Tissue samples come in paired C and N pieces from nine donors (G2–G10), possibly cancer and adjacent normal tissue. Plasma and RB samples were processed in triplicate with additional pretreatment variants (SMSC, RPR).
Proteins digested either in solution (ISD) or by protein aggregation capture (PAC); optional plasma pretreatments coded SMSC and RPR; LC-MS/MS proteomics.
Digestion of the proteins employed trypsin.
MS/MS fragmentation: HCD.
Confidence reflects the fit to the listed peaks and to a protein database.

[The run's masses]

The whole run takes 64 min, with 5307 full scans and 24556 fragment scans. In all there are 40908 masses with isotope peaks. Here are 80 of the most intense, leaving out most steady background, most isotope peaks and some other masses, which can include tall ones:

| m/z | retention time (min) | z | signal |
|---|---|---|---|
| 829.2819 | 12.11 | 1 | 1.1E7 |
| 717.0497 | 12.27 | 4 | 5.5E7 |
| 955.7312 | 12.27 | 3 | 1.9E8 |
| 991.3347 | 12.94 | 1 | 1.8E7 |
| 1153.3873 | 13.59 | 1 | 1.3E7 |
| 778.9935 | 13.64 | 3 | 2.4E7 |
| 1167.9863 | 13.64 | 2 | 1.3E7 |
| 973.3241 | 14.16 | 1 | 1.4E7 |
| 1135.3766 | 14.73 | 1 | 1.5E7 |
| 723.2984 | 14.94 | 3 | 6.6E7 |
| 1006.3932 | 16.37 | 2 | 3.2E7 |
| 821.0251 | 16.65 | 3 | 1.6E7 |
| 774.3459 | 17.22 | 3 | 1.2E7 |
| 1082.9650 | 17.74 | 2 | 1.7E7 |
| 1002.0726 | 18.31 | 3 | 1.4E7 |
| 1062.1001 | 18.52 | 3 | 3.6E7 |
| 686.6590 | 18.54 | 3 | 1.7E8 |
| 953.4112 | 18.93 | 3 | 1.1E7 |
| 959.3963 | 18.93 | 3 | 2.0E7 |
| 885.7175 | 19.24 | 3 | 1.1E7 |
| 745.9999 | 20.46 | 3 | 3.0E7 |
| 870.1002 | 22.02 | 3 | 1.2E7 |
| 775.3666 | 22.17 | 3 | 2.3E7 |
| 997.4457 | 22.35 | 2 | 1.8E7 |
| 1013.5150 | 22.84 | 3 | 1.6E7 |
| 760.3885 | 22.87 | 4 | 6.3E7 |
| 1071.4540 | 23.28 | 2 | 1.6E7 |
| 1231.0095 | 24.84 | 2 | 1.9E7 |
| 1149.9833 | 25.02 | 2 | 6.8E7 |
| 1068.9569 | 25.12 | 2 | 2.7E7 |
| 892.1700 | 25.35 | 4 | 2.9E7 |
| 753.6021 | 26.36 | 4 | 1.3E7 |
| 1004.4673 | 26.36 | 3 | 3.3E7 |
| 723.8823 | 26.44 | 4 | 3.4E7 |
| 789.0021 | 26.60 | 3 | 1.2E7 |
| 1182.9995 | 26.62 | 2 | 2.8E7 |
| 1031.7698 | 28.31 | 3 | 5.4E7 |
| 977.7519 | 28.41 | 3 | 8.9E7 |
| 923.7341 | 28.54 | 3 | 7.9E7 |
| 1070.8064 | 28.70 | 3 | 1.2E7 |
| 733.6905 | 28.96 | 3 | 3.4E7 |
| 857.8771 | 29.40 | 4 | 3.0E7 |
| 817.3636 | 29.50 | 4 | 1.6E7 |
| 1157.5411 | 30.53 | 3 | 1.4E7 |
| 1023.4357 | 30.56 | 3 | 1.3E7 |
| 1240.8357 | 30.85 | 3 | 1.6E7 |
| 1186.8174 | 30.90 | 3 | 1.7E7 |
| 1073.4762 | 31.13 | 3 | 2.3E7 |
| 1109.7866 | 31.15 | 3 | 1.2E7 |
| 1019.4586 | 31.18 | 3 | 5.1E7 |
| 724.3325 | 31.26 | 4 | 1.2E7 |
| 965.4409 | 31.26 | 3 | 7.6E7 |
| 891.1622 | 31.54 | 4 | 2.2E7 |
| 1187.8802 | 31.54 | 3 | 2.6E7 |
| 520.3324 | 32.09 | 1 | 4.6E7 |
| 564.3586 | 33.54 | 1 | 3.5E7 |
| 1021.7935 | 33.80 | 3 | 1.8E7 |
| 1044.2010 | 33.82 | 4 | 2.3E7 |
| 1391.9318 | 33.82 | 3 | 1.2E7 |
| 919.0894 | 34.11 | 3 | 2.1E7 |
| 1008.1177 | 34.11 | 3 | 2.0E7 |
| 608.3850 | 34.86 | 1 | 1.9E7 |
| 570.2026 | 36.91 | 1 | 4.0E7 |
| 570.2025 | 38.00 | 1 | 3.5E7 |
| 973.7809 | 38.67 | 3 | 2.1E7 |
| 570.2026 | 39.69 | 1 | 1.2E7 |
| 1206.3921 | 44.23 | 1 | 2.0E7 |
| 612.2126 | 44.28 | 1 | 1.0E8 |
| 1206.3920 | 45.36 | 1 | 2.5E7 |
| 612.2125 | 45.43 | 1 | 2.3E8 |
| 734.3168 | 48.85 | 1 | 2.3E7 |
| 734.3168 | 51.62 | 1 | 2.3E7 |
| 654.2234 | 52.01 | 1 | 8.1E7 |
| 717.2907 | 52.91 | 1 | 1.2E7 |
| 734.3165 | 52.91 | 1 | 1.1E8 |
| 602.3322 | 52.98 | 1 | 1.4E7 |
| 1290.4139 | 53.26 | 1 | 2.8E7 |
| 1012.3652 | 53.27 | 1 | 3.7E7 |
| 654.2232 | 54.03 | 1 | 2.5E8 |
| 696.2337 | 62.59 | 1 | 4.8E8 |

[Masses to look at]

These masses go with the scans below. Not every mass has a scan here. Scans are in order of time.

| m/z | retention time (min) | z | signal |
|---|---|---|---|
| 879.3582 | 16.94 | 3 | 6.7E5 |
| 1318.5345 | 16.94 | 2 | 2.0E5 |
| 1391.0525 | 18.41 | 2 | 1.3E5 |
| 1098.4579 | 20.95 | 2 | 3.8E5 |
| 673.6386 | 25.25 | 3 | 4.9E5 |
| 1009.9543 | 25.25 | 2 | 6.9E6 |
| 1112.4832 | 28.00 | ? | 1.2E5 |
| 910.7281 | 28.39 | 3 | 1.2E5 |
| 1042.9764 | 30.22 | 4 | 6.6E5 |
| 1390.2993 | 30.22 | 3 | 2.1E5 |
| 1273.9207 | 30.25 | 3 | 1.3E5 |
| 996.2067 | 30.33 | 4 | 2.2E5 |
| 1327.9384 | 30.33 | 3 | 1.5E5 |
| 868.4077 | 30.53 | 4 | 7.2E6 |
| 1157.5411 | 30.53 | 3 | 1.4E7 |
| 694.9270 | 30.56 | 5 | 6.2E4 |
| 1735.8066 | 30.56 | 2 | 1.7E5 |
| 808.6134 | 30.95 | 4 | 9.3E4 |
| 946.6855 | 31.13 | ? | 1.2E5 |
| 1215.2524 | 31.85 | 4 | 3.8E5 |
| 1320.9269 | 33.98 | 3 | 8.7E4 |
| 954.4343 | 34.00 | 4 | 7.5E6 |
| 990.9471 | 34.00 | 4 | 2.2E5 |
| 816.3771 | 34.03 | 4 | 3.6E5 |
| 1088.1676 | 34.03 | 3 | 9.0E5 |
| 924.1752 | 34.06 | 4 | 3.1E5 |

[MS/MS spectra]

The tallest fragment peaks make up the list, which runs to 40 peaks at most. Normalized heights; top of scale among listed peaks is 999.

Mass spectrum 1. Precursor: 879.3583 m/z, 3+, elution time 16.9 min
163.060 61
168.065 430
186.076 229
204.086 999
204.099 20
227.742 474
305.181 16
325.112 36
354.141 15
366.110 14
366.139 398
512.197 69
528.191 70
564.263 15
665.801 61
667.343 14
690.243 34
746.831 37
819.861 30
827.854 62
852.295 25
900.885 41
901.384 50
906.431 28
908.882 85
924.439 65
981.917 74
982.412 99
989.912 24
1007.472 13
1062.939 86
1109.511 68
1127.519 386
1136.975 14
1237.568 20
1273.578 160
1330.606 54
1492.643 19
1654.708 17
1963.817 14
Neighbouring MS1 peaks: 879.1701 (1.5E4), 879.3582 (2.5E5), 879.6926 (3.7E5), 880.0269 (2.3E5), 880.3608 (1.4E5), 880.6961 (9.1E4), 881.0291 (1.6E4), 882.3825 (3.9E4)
Leading candidate: EQNFTSAK, glycosylated (about 1712 Da of glycan, composition uncertain)
How sure: 90%
Fragment ions: 305.181 -> y3, 667.343 -> y6, 354.141 -> b3-H2O, 168.065 -> oxonium HexNAc-2H2O, 186.076 -> oxonium HexNAc-H2O, 204.086 -> oxonium HexNAc, 366.139 -> oxonium HexHexNAc, 512.197 -> oxonium HexHexNAcFuc, 528.191 -> oxonium Hex2HexNAc, 564.263 -> Y1 2+, 665.801 -> Y2 2+, 746.831 -> Y3 2+, 827.854 -> Y4 2+, 908.882 -> Y5 2+, 924.439 -> Y0, 1127.519 -> Y1, 1273.578 -> Y1+Fuc, 1330.606 -> Y2, 1492.643 -> Y3, 1654.708 -> Y4

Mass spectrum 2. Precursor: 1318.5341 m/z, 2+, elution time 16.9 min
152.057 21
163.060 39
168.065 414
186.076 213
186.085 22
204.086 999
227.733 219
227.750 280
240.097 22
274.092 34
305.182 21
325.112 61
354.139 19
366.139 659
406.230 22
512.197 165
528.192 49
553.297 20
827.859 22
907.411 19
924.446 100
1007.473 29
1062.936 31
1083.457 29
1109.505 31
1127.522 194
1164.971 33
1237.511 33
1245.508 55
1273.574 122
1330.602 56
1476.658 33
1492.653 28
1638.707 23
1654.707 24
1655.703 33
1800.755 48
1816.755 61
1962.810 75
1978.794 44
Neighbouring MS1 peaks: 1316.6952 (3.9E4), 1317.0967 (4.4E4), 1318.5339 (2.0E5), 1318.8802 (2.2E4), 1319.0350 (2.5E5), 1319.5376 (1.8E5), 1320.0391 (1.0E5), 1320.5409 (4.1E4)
Leading candidate: EQNFTSAK, glycosylated (about 1712 Da of glycan, composition uncertain)
How sure: 90%
Fragment ions: 305.182 -> y3, 406.230 -> y4, 553.297 -> y5, 240.097 -> b2-H2O, 354.139 -> b3-H2O, 168.065 -> oxonium HexNAc-2H2O, 186.076 -> oxonium HexNAc-H2O, 204.086 -> oxonium HexNAc, 366.139 -> oxonium HexHexNAc, 512.197 -> oxonium HexHexNAcFuc, 528.192 -> oxonium Hex2HexNAc, 827.859 -> Y4 2+, 924.446 -> Y0, 1127.522 -> Y1, 1273.574 -> Y1+Fuc, 1330.602 -> Y2, 1476.658 -> Y2+Fuc, 1492.653 -> Y3, 1654.707 -> Y4, 1816.755 -> Y5, 1655.703 -> Y4 13C

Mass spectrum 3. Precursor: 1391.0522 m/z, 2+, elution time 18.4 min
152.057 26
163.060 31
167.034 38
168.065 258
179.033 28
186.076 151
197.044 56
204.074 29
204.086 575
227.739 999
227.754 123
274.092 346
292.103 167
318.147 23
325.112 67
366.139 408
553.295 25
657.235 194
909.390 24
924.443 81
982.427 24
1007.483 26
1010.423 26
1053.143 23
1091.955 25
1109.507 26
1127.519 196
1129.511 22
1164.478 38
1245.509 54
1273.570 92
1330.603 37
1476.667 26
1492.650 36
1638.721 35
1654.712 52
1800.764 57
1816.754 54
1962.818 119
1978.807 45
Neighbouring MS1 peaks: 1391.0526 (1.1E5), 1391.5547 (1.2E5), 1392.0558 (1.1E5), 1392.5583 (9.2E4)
Leading candidate: unknown

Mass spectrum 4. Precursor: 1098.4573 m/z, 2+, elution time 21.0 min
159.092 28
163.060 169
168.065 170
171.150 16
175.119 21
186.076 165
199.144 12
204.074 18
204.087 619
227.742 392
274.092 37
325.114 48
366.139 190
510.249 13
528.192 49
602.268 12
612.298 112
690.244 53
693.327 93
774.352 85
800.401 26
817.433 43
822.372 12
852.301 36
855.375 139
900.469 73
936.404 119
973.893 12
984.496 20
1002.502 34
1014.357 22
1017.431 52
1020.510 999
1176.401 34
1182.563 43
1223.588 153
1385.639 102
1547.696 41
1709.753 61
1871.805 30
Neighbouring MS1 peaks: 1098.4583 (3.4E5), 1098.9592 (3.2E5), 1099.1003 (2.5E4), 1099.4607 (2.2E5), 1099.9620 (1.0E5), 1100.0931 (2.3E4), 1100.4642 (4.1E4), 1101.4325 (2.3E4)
Leading candidate: VVWN[Glycan:HexNAc2Hex6]GSR
How sure: 90%
Fragment ions: 175.119 -> y1, 199.144 -> b2, 602.268 -> y5-NH3, 171.150 -> a2, 168.065 -> oxonium HexNAc-2H2O, 186.076 -> oxonium HexNAc-H2O, 204.087 -> oxonium HexNAc, 366.139 -> oxonium HexHexNAc, 528.192 -> oxonium Hex2HexNAc, 612.298 -> Y2 2+, 693.327 -> Y3 2+, 774.352 -> Y4 2+, 817.433 -> Y0, 855.375 -> Y5 2+, 1020.510 -> Y1, 1223.588 -> Y2, 1385.639 -> Y3, 1547.696 -> Y4, 1709.753 -> Y5, 159.092 -> W immonium

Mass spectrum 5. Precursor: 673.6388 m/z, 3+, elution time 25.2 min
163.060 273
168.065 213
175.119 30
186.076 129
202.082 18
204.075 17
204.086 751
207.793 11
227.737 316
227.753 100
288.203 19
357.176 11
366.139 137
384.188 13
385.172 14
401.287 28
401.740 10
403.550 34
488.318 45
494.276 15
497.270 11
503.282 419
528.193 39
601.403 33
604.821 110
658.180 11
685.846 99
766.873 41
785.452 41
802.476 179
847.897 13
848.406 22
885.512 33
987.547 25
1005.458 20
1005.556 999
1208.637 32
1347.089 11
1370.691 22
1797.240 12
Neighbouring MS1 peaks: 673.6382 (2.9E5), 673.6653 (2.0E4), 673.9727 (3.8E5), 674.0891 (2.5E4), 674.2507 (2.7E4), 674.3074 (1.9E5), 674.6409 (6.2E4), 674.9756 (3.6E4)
Leading candidate: SN[Glycan:HexNAc2Hex5]ISILR
How sure: 90%
Fragment ions: 175.119 -> y1, 288.203 -> y2, 401.287 -> y3, 488.318 -> y4, 601.403 -> y5, 202.082 -> b2, 384.188 -> b4-H2O, 385.172 -> b4-NH3, 497.270 -> b5-H2O, 168.065 -> oxonium HexNAc-2H2O, 186.076 -> oxonium HexNAc-H2O, 204.086 -> oxonium HexNAc, 366.139 -> oxonium HexHexNAc, 401.740 -> Y0 2+, 403.550 -> Y2 3+, 503.282 -> Y1 2+, 528.193 -> oxonium Hex2HexNAc, 604.821 -> Y2 2+, 685.846 -> Y3 2+, 766.873 -> Y4 2+, 802.476 -> Y0, 847.897 -> Y5 2+, 1005.556 -> Y1, 1208.637 -> Y2, 1370.691 -> Y3

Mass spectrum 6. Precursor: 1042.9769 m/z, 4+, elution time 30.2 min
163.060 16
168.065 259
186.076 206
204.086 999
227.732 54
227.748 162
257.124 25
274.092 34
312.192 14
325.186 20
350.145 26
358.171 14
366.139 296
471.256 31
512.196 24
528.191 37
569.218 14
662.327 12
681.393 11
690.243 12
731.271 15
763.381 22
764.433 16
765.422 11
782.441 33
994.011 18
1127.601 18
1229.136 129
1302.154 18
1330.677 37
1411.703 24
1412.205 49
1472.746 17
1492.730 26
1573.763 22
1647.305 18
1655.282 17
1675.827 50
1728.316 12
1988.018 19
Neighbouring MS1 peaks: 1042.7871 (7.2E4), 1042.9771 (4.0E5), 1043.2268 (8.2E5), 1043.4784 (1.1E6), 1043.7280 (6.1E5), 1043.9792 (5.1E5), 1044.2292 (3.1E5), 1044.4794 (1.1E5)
Leading candidate: ITQQPLTPASQVNLTC[Carbamidomethyl]QVQK carrying about 1915 Da of N-glycan of unsettled composition
How sure: 90%
Fragment ions: 662.327 -> y5, 763.381 -> y6, 1472.746 -> y13, 471.256 -> b4, 681.393 -> b6, 782.441 -> b7, 325.186 -> b3-H2O, 764.433 -> b7-H2O, 765.422 -> b7-NH3, 168.065 -> oxonium HexNAc-2H2O, 186.076 -> oxonium HexNAc-H2O, 204.086 -> oxonium HexNAc, 366.139 -> oxonium HexHexNAc, 512.196 -> oxonium HexHexNAcFuc, 528.191 -> oxonium Hex2HexNAc, 1127.601 -> Y0 2+, 1229.136 -> Y1 2+, 1302.154 -> Y1+Fuc 2+, 1330.677 -> Y2 2+, 1411.703 -> Y3 2+, 1492.730 -> Y4 2+, 1573.763 -> Y5 2+, 257.124 -> int QQ, 312.192 -> int PLT, 358.171 -> int TQQ, 1412.205 -> Y3 2+ 13C

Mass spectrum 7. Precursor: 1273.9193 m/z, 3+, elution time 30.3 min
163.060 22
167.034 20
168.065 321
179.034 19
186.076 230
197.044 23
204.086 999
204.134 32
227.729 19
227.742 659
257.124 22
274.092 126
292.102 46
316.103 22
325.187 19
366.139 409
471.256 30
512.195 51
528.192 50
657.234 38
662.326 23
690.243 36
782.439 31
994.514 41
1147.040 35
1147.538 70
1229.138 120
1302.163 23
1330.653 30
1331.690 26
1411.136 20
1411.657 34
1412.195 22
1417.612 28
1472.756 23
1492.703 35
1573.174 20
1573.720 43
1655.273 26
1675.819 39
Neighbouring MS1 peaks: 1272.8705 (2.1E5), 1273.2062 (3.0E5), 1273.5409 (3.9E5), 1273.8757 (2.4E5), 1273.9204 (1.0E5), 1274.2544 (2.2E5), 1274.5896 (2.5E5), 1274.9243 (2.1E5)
Leading candidate: unknown

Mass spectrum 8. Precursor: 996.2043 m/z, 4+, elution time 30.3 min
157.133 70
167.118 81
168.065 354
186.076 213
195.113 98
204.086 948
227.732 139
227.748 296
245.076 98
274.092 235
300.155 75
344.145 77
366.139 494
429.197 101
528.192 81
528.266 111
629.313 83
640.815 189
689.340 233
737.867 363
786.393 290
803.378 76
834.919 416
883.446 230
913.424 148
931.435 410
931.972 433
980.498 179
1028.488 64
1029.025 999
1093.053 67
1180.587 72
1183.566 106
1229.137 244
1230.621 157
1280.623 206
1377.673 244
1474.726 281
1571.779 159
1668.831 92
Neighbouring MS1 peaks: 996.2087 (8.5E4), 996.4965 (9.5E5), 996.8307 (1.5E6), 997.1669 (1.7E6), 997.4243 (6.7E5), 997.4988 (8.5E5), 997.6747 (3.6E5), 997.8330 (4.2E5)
Leading candidate: unassigned

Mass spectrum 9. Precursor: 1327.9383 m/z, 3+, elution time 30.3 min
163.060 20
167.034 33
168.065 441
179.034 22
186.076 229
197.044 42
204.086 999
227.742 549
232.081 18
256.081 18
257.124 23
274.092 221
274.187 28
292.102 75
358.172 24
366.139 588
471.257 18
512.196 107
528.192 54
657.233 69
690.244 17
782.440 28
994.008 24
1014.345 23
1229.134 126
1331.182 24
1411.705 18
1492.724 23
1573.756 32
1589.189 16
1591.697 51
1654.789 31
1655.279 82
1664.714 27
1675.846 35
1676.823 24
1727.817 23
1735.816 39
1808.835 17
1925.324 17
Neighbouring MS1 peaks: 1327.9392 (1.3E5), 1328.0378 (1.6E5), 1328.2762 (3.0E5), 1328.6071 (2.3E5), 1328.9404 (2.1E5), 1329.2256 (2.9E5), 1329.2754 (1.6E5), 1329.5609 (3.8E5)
Leading candidate: unknown

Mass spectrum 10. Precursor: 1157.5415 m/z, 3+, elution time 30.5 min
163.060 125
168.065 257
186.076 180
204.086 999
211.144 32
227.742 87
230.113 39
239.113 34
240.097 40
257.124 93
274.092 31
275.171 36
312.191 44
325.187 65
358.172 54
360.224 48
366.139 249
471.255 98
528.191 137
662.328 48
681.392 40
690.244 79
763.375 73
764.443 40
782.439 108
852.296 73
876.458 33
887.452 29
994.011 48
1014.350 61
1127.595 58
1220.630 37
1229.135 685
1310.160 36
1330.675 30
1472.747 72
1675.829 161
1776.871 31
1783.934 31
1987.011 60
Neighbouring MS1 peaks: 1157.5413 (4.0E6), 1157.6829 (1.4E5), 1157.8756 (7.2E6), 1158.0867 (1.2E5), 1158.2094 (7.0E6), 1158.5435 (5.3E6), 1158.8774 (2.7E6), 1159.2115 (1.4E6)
Leading candidate: ITQQPLTPASQVNLTC[Carbamidomethyl]QVQK, glycosylated (about 1216 Da of glycan, composition uncertain)
How sure: 90%
Fragment ions: 275.171 -> y2, 662.328 -> y5, 763.375 -> y6, 876.458 -> y7, 1472.747 -> y13, 1783.934 -> y16, 471.255 -> b4, 681.392 -> b6, 782.439 -> b7, 325.187 -> b3-H2O, 168.065 -> oxonium HexNAc-2H2O, 186.076 -> oxonium HexNAc-H2O, 204.086 -> oxonium HexNAc, 366.139 -> oxonium HexHexNAc, 528.191 -> oxonium Hex2HexNAc, 887.452 -> Y2 3+, 1127.595 -> Y0 2+, 1229.135 -> Y1 2+, 1330.675 -> Y2 2+, 211.144 -> int PL, 230.113 -> int TQ, 257.124 -> int QQ, 312.191 -> int PLT, 358.172 -> int TQQ

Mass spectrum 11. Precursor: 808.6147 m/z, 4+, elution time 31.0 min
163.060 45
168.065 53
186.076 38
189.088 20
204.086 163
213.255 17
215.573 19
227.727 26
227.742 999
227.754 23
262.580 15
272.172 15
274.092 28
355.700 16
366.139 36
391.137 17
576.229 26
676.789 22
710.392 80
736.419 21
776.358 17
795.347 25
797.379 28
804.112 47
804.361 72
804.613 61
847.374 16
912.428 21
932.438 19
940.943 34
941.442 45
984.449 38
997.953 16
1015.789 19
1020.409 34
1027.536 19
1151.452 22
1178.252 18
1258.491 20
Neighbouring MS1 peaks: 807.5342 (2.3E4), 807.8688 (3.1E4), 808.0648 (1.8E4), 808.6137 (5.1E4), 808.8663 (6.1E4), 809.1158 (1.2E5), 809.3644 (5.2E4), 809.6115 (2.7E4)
Leading candidate: STSENKEEDMLSGTETDASHGLSDPNLNPR
How sure: 90%
Fragment ions: 272.172 -> y2, 710.392 -> y6, 355.700 -> y6 2+, 797.379 -> y15 2+, 912.428 -> y17 2+, 940.943 -> y18 2+, 984.449 -> y19 2+, 776.358 -> y22 3+, 189.088 -> b2, 1020.409 -> b9, 1151.452 -> b10, 576.229 -> b10 2+, 932.438 -> y18-NH3 2+, 804.112 -> parent-H2O 4+, 804.361 -> parent-NH3 4+, 804.613 -> parent-NH3 4+ 13C, 941.442 -> y18 2+ 13C

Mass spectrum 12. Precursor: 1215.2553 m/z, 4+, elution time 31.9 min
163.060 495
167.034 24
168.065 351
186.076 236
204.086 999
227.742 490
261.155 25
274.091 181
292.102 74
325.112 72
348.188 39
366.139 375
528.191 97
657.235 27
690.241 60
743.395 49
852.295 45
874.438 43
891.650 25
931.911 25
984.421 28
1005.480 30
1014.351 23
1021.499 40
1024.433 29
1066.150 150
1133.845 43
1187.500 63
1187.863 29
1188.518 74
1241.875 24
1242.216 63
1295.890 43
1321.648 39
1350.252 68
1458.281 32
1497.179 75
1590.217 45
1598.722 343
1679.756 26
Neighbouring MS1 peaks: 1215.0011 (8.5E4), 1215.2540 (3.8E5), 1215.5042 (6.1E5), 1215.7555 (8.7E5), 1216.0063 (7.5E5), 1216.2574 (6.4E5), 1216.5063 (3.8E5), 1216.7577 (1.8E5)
Leading candidate: KIDGDTIMFSNVQESSSAVYQC[Carbamidomethyl]NASNK, glycosylated (about 1865 Da of glycan, composition uncertain)
How sure: 90%
Fragment ions: 261.155 -> y2, 348.188 -> y3, 984.421 -> y8, 743.395 -> b7, 874.438 -> b8, 1021.499 -> b9, 1321.648 -> b12, 1005.480 -> b19 2+, 168.065 -> oxonium HexNAc-2H2O, 186.076 -> oxonium HexNAc-H2O, 204.086 -> oxonium HexNAc, 366.139 -> oxonium HexHexNAc, 528.191 -> oxonium Hex2HexNAc, 1066.150 -> Y1 3+, 1133.845 -> Y2 3+, 1187.863 -> Y3 3+, 1241.875 -> Y4 3+, 1295.890 -> Y5 3+, 1497.179 -> Y0 2+, 1598.722 -> Y1 2+, 1242.216 -> Y4 3+ 13C

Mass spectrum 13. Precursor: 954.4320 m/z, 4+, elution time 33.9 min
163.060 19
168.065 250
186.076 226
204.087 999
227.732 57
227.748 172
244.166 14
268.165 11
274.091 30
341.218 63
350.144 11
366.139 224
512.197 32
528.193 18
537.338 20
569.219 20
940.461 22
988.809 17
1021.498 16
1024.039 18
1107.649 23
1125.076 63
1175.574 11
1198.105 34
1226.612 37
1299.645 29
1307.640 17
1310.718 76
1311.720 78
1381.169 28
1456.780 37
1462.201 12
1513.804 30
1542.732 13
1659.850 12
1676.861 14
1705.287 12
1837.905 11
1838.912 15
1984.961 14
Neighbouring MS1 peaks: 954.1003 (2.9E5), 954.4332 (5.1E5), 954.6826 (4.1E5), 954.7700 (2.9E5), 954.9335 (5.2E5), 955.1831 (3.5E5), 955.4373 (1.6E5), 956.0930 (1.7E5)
Leading candidate: VSVVNSTLAEAHWDPVPPK, glycosylated (about 1769 Da of glycan, composition uncertain)
How sure: 90%
Fragment ions: 244.166 -> y2, 341.218 -> y3, 537.338 -> y5, 1175.574 -> y10, 268.165 -> b3-H2O, 168.065 -> oxonium HexNAc-2H2O, 186.076 -> oxonium HexNAc-H2O, 204.087 -> oxonium HexNAc, 366.139 -> oxonium HexHexNAc, 512.197 -> oxonium HexHexNAcFuc, 528.193 -> oxonium Hex2HexNAc, 1125.076 -> Y1 2+, 1198.105 -> Y1+Fuc 2+, 1226.612 -> Y2 2+, 1299.645 -> Y2+Fuc 2+, 1307.640 -> Y3 2+

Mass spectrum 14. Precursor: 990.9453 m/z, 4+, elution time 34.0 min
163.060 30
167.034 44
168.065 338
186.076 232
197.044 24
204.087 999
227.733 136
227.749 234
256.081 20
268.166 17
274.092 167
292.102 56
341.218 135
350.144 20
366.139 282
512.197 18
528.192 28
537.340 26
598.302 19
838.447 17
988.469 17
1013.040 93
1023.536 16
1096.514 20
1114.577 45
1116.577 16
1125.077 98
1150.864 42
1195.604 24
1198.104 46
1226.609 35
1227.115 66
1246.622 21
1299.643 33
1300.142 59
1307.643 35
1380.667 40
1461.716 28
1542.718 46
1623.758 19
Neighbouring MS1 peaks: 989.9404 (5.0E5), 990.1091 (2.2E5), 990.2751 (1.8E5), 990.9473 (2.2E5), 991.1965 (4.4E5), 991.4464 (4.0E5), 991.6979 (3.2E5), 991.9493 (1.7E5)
Leading candidate: VSVVNSTLAEAHWDPVPPK with an N-glycan of about 1915 Da, composition not settled
How sure: 90%
Fragment ions: 341.218 -> y3, 537.340 -> y5, 838.447 -> y7, 1246.622 -> y11, 268.166 -> b3-H2O, 168.065 -> oxonium HexNAc-2H2O, 186.076 -> oxonium HexNAc-H2O, 204.087 -> oxonium HexNAc, 366.139 -> oxonium HexHexNAc, 512.197 -> oxonium HexHexNAcFuc, 528.192 -> oxonium Hex2HexNAc, 1023.536 -> Y0 2+, 1125.077 -> Y1 2+, 1198.104 -> Y1+Fuc 2+, 1226.609 -> Y2 2+, 1299.643 -> Y2+Fuc 2+, 1307.643 -> Y3 2+, 1227.115 -> Y2 2+ 13C, 1300.142 -> Y2+Fuc 2+ 13C

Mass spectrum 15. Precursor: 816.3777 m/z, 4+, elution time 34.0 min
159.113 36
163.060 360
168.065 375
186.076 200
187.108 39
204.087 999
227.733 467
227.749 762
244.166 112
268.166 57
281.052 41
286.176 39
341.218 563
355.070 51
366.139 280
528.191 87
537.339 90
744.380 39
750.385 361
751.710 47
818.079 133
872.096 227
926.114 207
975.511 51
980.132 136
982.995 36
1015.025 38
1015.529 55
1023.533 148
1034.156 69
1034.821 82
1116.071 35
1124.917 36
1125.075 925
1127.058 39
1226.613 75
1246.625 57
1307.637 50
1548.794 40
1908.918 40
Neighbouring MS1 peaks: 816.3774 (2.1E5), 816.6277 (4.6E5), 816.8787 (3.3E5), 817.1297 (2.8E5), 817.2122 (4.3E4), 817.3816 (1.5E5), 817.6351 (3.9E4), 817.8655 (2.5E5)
Leading candidate: VSVVN[Glycan:HexNAc2Hex5]STLAEAHWDPVPPK
How sure: 90%
Fragment ions: 244.166 -> y2, 341.218 -> y3, 537.339 -> y5, 975.511 -> y8, 1246.625 -> y11, 187.108 -> b2, 286.176 -> b3, 268.166 -> b3-H2O, 159.113 -> a2, 168.065 -> oxonium HexNAc-2H2O, 186.076 -> oxonium HexNAc-H2O, 204.087 -> oxonium HexNAc, 366.139 -> oxonium HexHexNAc, 528.191 -> oxonium Hex2HexNAc, 750.385 -> Y1 3+, 818.079 -> Y2 3+, 872.096 -> Y3 3+, 926.114 -> Y4 3+, 980.132 -> Y5 3+, 1023.533 -> Y0 2+, 1125.075 -> Y1 2+, 1226.613 -> Y2 2+, 1307.637 -> Y3 2+

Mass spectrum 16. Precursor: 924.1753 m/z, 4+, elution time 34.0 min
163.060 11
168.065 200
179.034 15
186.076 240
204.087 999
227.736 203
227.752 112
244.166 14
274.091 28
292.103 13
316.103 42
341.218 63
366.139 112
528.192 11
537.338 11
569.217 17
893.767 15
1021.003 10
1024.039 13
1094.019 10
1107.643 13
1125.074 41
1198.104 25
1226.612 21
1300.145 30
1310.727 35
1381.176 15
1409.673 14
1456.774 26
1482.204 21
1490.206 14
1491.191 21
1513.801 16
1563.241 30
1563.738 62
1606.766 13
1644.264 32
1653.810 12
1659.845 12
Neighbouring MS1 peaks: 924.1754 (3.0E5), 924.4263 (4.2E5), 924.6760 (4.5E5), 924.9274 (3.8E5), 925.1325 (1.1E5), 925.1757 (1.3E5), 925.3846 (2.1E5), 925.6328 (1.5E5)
Leading candidate: VSVVNSTLAEAHWDPVPPK plus an N-glycan near 1648 Da; its composition is open
How sure: 90%
Fragment ions: 244.166 -> y2, 341.218 -> y3, 537.338 -> y5, 1606.766 -> b15, 168.065 -> oxonium HexNAc-2H2O, 186.076 -> oxonium HexNAc-H2O, 204.087 -> oxonium HexNAc, 366.139 -> oxonium HexHexNAc, 528.192 -> oxonium Hex2HexNAc, 1125.074 -> Y1 2+, 1198.104 -> Y1+Fuc 2+, 1226.612 -> Y2 2+

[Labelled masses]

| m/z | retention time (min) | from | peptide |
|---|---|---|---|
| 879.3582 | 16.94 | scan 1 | EQNFTSAK plus an N-glycan near 1712 Da; its composition is open |
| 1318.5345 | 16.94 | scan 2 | EQNFTSAK, glycosylated (about 1712 Da of glycan, composition uncertain) |
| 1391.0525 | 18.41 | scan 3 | unknown |
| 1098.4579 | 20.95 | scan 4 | VVWN[Glycan:HexNAc2Hex6]GSR |
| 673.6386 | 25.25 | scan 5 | SN[Glycan:HexNAc2Hex5]ISILR |
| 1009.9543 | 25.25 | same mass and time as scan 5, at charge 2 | SN[Glycan:HexNAc2Hex5]ISILR |
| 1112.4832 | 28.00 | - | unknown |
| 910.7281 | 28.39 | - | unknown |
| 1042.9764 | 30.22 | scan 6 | ITQQPLTPASQVNLTC[Carbamidomethyl]QVQK carrying about 1915 Da of N-glycan of unsettled composition |
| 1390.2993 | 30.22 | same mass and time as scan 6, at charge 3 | ITQQPLTPASQVNLTC[Carbamidomethyl]QVQK with an N-glycan of about 1915 Da, composition not settled |
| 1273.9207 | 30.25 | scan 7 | unknown |
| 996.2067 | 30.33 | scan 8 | unknown |
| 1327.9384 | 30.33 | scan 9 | unknown |
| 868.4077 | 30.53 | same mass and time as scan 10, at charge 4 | ITQQPLTPASQVNLTC[Carbamidomethyl]QVQK with an N-glycan of about 1216 Da, composition not settled |
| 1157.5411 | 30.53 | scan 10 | ITQQPLTPASQVNLTC[Carbamidomethyl]QVQK, glycosylated (about 1216 Da of glycan, composition uncertain) |
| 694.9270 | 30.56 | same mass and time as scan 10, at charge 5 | ITQQPLTPASQVNLTC[Carbamidomethyl]QVQK carrying about 1216 Da of N-glycan of unsettled composition |
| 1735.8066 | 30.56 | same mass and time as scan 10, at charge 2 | ITQQPLTPASQVNLTC[Carbamidomethyl]QVQK with an N-glycan of about 1216 Da, composition not settled |
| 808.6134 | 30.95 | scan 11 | STSENKEEDMLSGTETDASHGLSDPNLNPR |
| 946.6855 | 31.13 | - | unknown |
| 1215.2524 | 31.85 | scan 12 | KIDGDTIMFSNVQESSSAVYQC[Carbamidomethyl]NASNK plus an N-glycan near 1865 Da; its composition is open |
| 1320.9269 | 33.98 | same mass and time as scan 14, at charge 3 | VSVVNSTLAEAHWDPVPPK, glycosylated (about 1915 Da of glycan, composition uncertain) |
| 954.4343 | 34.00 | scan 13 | VSVVNSTLAEAHWDPVPPK, glycosylated (about 1769 Da of glycan, composition uncertain) |
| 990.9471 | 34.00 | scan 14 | VSVVNSTLAEAHWDPVPPK carrying about 1915 Da of N-glycan of unsettled composition |
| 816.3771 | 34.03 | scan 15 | VSVVN[Glycan:HexNAc2Hex5]STLAEAHWDPVPPK |
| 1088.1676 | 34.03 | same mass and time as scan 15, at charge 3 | VSVVN[Glycan:HexNAc2Hex5]STLAEAHWDPVPPK |
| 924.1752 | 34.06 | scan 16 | VSVVNSTLAEAHWDPVPPK plus an N-glycan near 1648 Da; its composition is open |